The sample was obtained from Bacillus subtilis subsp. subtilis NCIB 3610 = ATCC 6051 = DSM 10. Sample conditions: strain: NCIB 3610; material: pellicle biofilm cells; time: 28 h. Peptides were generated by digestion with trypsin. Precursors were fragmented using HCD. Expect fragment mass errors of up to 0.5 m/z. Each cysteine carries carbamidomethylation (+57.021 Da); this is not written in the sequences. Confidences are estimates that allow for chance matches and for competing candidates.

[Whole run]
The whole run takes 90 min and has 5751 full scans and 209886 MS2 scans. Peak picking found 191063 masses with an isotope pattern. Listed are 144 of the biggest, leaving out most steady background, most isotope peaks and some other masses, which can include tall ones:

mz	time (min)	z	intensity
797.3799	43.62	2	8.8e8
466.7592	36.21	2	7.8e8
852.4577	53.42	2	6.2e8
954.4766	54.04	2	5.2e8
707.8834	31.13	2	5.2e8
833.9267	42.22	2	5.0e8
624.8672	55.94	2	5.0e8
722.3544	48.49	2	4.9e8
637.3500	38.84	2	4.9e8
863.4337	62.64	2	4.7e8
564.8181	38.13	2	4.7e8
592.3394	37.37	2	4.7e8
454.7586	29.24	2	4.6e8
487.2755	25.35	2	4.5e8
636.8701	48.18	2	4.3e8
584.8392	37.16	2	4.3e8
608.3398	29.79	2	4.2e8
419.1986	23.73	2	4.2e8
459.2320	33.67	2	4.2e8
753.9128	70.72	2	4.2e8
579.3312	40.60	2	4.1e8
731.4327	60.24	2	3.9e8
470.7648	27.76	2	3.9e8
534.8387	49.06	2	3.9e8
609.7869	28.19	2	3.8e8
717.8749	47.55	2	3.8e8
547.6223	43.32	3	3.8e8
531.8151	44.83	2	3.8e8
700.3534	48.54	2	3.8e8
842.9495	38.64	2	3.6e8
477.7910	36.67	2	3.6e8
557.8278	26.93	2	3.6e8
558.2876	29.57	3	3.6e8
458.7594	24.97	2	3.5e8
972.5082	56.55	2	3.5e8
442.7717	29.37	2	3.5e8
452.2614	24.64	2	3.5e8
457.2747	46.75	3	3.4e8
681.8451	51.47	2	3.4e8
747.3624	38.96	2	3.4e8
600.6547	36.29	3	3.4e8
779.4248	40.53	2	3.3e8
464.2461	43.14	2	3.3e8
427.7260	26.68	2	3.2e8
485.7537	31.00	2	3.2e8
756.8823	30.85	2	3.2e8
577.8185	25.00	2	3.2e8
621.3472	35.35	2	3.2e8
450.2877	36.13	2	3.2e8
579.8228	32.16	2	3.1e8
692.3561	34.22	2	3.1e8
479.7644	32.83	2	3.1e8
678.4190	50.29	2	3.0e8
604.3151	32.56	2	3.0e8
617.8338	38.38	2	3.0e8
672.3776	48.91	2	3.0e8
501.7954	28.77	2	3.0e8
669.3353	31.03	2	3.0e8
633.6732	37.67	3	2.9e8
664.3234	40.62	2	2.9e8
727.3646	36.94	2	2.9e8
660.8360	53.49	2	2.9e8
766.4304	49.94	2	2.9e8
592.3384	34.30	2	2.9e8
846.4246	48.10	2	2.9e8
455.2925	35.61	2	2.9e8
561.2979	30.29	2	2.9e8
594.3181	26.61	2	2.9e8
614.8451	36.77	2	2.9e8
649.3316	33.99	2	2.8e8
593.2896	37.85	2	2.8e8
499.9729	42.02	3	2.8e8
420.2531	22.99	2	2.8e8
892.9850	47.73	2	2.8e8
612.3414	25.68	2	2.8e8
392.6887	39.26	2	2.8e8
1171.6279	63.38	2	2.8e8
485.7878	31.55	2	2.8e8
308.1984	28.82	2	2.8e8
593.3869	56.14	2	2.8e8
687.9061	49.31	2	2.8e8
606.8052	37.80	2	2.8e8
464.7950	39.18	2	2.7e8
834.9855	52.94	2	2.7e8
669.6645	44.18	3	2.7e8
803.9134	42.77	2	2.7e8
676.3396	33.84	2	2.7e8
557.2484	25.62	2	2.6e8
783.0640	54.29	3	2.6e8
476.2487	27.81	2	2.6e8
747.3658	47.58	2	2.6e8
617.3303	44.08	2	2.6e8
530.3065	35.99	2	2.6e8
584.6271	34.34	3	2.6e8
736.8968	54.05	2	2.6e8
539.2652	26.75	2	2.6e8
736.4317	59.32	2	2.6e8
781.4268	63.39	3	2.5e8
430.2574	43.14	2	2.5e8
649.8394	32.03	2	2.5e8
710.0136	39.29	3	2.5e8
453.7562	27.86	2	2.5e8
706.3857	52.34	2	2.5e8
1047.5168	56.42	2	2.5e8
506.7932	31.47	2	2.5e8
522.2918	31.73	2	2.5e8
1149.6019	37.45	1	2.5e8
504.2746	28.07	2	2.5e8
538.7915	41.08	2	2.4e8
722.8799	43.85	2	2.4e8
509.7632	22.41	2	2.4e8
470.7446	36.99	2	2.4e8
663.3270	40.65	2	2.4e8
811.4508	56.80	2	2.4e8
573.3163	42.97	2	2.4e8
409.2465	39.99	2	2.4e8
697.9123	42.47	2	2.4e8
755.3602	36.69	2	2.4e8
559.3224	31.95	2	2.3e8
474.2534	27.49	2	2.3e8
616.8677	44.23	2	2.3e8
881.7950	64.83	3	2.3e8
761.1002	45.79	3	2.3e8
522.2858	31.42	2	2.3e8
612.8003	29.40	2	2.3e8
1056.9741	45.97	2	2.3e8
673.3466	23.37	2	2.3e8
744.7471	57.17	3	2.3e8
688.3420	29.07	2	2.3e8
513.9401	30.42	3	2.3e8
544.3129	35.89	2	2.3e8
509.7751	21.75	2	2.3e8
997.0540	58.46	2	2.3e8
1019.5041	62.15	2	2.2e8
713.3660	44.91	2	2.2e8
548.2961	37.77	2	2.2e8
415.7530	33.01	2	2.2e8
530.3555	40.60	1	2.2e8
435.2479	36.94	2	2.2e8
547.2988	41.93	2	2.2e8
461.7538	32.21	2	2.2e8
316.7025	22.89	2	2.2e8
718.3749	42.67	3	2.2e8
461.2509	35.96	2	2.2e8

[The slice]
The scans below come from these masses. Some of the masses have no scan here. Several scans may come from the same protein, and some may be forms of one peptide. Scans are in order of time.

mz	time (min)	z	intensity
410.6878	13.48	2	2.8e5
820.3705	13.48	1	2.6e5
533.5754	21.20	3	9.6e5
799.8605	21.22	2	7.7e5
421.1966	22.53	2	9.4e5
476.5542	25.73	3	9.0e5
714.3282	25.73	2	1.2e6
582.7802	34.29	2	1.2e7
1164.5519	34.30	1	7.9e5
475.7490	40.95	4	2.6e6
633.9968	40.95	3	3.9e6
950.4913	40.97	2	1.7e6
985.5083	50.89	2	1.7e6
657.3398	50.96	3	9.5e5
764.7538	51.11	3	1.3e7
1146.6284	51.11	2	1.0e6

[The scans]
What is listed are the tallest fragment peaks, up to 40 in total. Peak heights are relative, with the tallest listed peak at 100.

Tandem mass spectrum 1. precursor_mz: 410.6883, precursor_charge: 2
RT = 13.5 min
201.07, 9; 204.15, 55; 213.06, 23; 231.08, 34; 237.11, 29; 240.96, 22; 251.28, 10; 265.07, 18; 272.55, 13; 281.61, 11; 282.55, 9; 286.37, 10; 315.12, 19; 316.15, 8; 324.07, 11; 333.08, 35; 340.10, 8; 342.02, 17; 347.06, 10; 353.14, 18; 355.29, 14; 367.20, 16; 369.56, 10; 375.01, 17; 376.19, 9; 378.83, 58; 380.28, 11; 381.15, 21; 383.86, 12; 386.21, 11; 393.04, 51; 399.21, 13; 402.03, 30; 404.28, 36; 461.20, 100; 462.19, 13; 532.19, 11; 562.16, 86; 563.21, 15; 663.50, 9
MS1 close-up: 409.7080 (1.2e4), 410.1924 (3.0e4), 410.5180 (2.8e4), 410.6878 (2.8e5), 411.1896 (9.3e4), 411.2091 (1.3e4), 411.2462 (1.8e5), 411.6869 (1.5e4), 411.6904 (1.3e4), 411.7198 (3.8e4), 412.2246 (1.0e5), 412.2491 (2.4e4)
What each peak is:
ion	m/z
y2	204.15
y3	333.08
y4	404.28
y5	461.20
y6	562.16
y6 2+	281.61
y3-H2O	315.12
y4-H2O	386.21
b2-H2O	240.96
b3-H2O	342.02
b4-H2O	399.21
a2	231.08
parent-H2O 2+	402.03
y5 isotope	462.19
y6 isotope	563.21
ID: EETGAEGK [99%]

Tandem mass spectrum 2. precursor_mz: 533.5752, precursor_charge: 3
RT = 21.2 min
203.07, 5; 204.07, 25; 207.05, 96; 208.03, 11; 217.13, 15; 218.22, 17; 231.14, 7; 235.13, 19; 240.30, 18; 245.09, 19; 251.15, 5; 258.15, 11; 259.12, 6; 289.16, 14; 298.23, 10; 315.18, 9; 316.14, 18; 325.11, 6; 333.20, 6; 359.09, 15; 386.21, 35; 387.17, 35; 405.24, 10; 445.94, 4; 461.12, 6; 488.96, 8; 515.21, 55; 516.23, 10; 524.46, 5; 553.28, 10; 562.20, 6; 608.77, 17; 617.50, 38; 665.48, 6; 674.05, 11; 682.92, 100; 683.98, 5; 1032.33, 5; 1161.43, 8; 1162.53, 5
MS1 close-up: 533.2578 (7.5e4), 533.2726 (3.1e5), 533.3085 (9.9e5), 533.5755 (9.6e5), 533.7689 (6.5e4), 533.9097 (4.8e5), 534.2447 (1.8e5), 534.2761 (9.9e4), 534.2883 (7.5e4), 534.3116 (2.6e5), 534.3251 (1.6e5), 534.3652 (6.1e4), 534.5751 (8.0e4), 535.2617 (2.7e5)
Compared with scan 1, the neutral mass is about 778.34 Da heavier. Shared peaks include that scan's y2, y3, y5 and y6.
What each peak is:
ion	m/z
y2	204.07
y3	333.20
y5	461.12
y5 2+	231.14
y6	562.20
y9 2+	488.96
y10 2+	553.28
y11 2+	617.50
y12 2+	682.92
b2	235.13
y3-H2O	315.18
y3-NH3	316.14
y4-H2O	386.21
y4-NH3	387.17
y12-H2O 2+	674.05
b2-H2O	217.13
b7-H2O 2+	445.94
a2	207.05
y11-NH3 2+ or y11-H2O 2+	608.77
ID: SFMQEREETGAEGK [99%]

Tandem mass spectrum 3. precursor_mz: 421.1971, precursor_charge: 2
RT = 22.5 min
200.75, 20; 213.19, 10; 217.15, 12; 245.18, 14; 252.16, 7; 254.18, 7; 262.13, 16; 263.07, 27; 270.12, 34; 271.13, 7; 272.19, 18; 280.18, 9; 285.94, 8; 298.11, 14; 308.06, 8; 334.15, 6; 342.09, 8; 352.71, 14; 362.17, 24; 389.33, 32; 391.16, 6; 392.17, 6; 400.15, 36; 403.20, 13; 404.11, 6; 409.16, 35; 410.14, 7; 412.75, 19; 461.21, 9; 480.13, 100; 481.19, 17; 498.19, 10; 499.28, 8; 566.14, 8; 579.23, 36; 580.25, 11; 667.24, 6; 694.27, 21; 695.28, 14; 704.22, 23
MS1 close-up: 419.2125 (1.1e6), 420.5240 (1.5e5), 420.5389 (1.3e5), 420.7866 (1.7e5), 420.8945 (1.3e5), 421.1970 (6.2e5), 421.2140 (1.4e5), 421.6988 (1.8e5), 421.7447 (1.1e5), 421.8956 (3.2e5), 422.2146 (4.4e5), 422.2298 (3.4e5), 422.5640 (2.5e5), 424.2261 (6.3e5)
What each peak is:
ion	m/z
y2	262.13
y3	409.16
y4	480.13
y5	579.23
y6	694.27
b2	263.07
b3	362.17
b6	667.24
y3-H2O	391.16
a3	334.15
y3 isotope	410.14
y4 isotope	481.19
ID: M(+15.99)DVAFSR [99%]

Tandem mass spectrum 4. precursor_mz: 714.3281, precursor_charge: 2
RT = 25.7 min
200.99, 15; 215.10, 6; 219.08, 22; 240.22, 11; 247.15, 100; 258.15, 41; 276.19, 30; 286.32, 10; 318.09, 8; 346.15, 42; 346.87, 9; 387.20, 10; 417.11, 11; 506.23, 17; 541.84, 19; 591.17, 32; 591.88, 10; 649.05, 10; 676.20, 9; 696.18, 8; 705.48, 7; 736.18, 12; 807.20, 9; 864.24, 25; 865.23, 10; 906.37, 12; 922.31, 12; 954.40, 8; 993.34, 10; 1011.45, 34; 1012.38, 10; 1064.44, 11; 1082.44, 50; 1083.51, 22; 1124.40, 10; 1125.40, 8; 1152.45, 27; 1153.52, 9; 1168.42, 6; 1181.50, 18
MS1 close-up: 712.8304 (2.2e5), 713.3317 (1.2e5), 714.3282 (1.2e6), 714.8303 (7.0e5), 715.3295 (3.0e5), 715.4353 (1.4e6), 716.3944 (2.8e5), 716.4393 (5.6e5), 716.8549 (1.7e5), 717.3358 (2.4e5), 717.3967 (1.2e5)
What each peak is:
ion	m/z
y2	276.19
y4	506.23
y7	864.24
y8	1011.45
y9	1082.44
y9 2+	541.84
y10	1181.50
y10 2+	591.17
y11 2+	649.05
b2	247.15
b3	346.15
b4	417.11
b7	807.20
b8	922.31
b10	1152.45
y2-H2O	258.15
y3-H2O	387.20
y8-H2O	993.34
y9-H2O	1064.44
a2	219.08
a3	318.09
parent-H2O 2+	705.48
y7 isotope	865.23
y8 isotope	1012.38
y9 isotope	1083.51
b10 isotope	1153.52
ID: MDVAFSRDTEEK [99%]

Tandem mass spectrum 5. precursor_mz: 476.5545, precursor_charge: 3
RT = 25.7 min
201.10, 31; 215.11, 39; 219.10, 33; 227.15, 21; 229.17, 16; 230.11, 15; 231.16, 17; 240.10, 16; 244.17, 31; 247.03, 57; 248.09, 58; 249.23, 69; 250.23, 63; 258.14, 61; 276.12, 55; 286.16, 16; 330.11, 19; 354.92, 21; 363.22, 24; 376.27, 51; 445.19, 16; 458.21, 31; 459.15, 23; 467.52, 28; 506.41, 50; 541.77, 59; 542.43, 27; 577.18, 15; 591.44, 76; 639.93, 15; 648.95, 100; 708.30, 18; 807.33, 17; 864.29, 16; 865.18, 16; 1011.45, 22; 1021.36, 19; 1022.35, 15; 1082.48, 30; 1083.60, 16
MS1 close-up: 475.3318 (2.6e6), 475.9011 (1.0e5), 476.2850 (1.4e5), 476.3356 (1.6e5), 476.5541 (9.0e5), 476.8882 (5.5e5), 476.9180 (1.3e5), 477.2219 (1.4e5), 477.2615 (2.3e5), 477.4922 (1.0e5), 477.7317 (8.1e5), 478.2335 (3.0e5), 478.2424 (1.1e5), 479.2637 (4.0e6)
The same neutral mass as scan 4, at another charge and at about the same time. Recurring here: that scan's b7, y2, y7, y8, y9, y9 2+, y10 2+ and y11 2+.
What each peak is:
ion	m/z
y2	276.12
y7	864.29
y8	1011.45
y8 2+	506.41
y9	1082.48
y9 2+	541.77
y10 2+	591.44
y11 2+	648.95
b2	247.03
b7	807.33
b10 2+	577.18
y2-H2O	258.14
y11-H2O 2+	639.93
a2	219.10
y9 isotope	1083.60
ID: MDVAFSRDTEEK [99%]

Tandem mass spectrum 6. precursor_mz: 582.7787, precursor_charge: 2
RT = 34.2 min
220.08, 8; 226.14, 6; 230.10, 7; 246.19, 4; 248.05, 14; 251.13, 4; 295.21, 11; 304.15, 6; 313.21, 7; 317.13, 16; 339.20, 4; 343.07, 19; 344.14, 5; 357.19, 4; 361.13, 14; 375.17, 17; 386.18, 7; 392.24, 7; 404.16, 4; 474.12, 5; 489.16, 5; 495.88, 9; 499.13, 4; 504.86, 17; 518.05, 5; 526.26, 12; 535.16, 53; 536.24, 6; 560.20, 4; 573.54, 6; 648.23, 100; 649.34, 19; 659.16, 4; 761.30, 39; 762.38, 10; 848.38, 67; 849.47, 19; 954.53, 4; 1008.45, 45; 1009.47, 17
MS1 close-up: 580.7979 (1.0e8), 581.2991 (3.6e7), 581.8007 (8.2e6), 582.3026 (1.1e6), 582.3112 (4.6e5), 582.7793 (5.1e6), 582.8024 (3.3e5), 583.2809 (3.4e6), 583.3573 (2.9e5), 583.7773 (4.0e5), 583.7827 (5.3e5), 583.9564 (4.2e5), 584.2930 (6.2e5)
What each peak is:
ion	m/z
y2	304.15
y3	375.17
y4	535.16
y5	648.23
y6	761.30
y7	848.38
y8	1008.45
y8 2+	504.86
b3	317.13
b4	404.16
y3-H2O	357.19
y8-H2O 2+	495.88
b4-H2O	386.18
b5-H2O	499.13
a5	489.16
y4 isotope	536.24
y5 isotope	649.34
y6 isotope	762.38
y7 isotope	849.47
y8 isotope	1009.47
ID: GVCSILCAER [99%]

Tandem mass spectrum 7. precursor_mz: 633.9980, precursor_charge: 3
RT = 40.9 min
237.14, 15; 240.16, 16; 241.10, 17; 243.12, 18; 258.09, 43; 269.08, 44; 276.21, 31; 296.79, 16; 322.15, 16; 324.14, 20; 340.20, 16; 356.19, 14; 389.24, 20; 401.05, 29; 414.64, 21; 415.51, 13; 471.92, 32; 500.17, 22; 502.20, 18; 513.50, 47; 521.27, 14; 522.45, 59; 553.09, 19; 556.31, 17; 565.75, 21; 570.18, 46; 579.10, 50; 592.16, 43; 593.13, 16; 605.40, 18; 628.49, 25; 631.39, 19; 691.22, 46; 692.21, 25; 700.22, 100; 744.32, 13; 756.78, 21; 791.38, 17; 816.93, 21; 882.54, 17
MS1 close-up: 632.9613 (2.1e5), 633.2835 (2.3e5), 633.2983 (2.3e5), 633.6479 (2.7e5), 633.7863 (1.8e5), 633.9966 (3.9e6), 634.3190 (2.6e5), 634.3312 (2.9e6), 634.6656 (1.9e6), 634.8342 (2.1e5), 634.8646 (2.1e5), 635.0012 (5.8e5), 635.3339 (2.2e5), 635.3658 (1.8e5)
What each peak is:
ion	m/z
y2	276.21
y3	389.24
y4	502.20
y5	631.39
y6	744.32
y10 2+	605.40
y13 3+	521.27
y14 2+	816.93
b2	269.08
b3	340.20
b5	592.16
b5 2+	296.79
b6	691.22
b7 2+	414.64
b8 2+	471.92
b9 2+	522.45
b10 2+	579.10
b12 2+	700.22
y2-H2O	258.09
b3-H2O	322.15
a2	241.10
b5 isotope	593.13
b6 isotope	692.21
ID: HMAHDVHNTLLEIIEK [99%]

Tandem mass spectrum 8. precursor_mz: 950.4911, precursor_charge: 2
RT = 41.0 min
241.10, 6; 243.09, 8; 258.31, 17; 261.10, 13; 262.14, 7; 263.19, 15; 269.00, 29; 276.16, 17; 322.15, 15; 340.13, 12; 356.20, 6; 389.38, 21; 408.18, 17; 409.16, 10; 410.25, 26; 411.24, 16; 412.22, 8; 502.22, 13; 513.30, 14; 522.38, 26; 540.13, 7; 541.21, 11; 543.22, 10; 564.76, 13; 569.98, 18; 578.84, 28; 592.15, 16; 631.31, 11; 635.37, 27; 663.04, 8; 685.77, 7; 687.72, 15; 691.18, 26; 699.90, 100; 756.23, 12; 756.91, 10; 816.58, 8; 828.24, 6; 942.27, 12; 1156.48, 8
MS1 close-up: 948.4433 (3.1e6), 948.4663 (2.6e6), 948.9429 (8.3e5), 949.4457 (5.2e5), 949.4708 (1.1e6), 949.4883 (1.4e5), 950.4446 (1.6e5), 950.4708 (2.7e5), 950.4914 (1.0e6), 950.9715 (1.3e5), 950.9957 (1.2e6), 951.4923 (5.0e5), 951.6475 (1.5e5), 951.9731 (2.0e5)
The same neutral mass as scan 7, in a different charge state and at about the same time. Shared peaks include that scan's b6, b9 2+, b10 2+, b12 2+, y2, y4, y5 and y14 2+.
What each peak is:
ion	m/z
y2	276.16
y4	502.22
y5	631.31
y14 2+	816.58
b2	269.00
b3	340.13
b5	592.15
b6	691.18
b7	828.24
b8	942.27
b9 2+	522.38
b10	1156.48
b10 2+	578.84
b11 2+	635.37
b12 2+	699.90
b3-H2O	322.15
a2	241.10
ID: HMAHDVHNTLLEIIEK [99%]

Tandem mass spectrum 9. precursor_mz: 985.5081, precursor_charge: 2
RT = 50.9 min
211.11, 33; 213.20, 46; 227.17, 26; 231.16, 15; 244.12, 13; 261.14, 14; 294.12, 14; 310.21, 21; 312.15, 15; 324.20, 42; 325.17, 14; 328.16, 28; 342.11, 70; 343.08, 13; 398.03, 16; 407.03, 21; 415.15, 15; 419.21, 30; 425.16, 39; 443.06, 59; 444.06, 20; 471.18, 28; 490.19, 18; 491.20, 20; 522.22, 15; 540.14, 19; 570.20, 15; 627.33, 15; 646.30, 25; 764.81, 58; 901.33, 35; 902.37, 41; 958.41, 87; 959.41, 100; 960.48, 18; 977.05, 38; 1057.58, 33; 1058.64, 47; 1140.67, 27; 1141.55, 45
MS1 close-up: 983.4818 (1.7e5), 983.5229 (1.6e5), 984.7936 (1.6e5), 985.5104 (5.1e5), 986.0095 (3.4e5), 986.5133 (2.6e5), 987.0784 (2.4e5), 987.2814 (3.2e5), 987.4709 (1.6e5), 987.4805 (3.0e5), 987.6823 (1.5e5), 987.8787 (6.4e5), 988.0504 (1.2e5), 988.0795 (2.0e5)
What each peak is:
ion	m/z
y3	419.21
y4	490.19
y6	646.30
y9	901.33
y10	958.41
y11	1057.58
y15 2+	764.81
b2	213.20
b3	342.11
b4	443.06
b5	540.14
b4-H2O	425.16
b5-H2O	522.22
a4	415.15
b4 isotope	444.06
ID: DPETPIIM(+15.99)VGPGTGVAPFR [99%]

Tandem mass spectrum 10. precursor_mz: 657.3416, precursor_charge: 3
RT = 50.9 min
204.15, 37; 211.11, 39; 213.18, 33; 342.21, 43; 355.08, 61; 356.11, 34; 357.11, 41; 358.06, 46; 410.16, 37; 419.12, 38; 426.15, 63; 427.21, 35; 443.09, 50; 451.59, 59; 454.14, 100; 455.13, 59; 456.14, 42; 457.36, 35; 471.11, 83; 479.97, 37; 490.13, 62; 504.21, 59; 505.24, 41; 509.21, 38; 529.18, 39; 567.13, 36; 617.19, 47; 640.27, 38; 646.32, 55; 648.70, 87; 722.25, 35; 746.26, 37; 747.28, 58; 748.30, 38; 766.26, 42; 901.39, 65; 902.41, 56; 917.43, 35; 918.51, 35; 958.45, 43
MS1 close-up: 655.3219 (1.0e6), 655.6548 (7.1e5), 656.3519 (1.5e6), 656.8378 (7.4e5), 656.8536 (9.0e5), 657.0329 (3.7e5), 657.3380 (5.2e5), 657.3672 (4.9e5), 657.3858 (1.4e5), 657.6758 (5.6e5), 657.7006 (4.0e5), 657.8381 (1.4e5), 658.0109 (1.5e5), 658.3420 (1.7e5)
The same neutral mass as scan 9, at another charge and at about the same time. The peaks in common include scan 9's b4, y3, y4, y6, y9 and y10.
What each peak is:
ion	m/z
y3	419.12
y4	490.13
y6	646.32
y7	747.28
y9	901.39
y9 2+	451.59
y10	958.45
y10 2+	479.97
y11 2+	529.18
b4	443.09
b7	766.26
ID: DPETPIIM(+15.99)VGPGTGVAPFR [99%]

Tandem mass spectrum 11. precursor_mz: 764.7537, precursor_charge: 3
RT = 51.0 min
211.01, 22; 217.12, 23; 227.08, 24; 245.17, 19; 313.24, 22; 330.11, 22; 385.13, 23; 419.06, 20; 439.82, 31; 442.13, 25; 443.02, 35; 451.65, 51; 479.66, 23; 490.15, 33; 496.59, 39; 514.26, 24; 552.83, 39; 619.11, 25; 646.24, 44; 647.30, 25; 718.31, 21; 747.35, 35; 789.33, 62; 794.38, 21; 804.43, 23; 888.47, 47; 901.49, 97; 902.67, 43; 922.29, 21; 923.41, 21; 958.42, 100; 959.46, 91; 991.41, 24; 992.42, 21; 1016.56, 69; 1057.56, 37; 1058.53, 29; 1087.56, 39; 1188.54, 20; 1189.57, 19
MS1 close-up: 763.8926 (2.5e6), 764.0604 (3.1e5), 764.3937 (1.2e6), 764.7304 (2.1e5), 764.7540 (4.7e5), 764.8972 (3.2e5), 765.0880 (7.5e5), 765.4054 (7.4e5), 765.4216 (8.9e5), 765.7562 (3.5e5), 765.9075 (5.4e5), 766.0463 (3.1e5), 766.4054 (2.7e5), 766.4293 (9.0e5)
Against scan 10, this peptide measures about 322.24 Da heavier. Recurring here: that scan's y3, y4, y6, y7, y9, y10 and y10 2+.
What each peak is:
ion	m/z
y3	419.06
y4	490.15
y6	646.24
y7	747.35
y8	804.43
y9	901.49
y10	958.42
y10 2+	479.66
y11	1057.56
y12	1188.54
b2	211.01
b8 2+	439.82
b9	991.41
b9 2+	496.59
b10 2+	552.83
b10-NH3	1087.56
y6 isotope	647.30
y9 isotope	902.67
y11 isotope	1058.53
ID: LPKDPETPIIMVGPGTGVAPFR [99%]

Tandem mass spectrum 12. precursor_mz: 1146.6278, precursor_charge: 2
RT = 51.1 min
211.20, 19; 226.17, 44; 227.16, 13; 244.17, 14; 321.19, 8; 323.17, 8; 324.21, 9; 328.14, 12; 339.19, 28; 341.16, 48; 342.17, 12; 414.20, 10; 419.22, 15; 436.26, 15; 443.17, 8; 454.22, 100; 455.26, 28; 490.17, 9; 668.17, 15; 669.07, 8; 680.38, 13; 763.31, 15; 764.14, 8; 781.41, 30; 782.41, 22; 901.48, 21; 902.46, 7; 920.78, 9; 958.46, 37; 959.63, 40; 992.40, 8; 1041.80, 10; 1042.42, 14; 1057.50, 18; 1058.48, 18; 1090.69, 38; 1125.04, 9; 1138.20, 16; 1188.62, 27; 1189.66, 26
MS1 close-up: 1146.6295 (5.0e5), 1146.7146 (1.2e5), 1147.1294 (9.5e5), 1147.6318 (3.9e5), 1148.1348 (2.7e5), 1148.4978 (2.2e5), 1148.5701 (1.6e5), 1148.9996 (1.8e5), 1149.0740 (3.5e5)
Same neutral mass as scan 11, at another charge and at about the same time. The peaks in common include scan 11's b2, y3, y4, y9, y10, y11 and y12.
What each peak is:
ion	m/z
y3	419.22
y4	490.17
y9	901.48
y10	958.46
y11	1057.50
y12	1188.62
y20 2+	1041.80
b2	211.20
b3	339.19
b4	454.22
b6	680.38
b7	781.41
b3-H2O	321.19
b4-H2O	436.26
b7-H2O	763.31
b4 isotope	455.26
b7-H2O isotope	764.14
y9 isotope	902.46
y12 isotope	1189.66
ID: LPKDPETPIIMVGPGTGVAPFR [99%]

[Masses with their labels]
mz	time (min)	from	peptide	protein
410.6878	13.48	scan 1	EETGAEGK	cysJ
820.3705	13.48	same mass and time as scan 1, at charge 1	EETGAEGK	cysJ
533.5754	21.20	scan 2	SFMQEREETGAEGK	cysJ
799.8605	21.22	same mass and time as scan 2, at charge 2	SFMQEREETGAEGK	cysJ
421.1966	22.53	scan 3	M(+15.99)DVAFSR	cysJ
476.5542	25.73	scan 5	MDVAFSRDTEEK	cysJ
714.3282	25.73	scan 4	MDVAFSRDTEEK	cysJ
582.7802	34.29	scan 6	GVCSILCAER	cysJ
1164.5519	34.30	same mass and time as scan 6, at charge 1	GVCSILCAER	cysJ
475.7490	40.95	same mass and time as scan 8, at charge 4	HMAHDVHNTLLEIIEK	cysJ
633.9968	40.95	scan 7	HMAHDVHNTLLEIIEK	cysJ
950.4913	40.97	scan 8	HMAHDVHNTLLEIIEK	cysJ
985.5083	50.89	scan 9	DPETPIIM(+15.99)VGPGTGVAPFR	cysJ (or a close relative)
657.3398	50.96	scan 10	DPETPIIM(+15.99)VGPGTGVAPFR	cysJ (or a close relative)
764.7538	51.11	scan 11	LPKDPETPIIMVGPGTGVAPFR	cysJ (or a close relative)
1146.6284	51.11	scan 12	LPKDPETPIIMVGPGTGVAPFR	cysJ (or a close relative)

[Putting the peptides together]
- Scans 1, 2, 3, 4, 5, 6, 7, 8, 9, 10, 11 and 12: 8 peptides of Sulfite reductase [NADPH] flavoprotein alpha-component (cysJ, O32214). These scans cover residues 425-434, 453-488, 520-531 and 563-578 of its 605 residues. 2 of the peptides could also come from a close relative.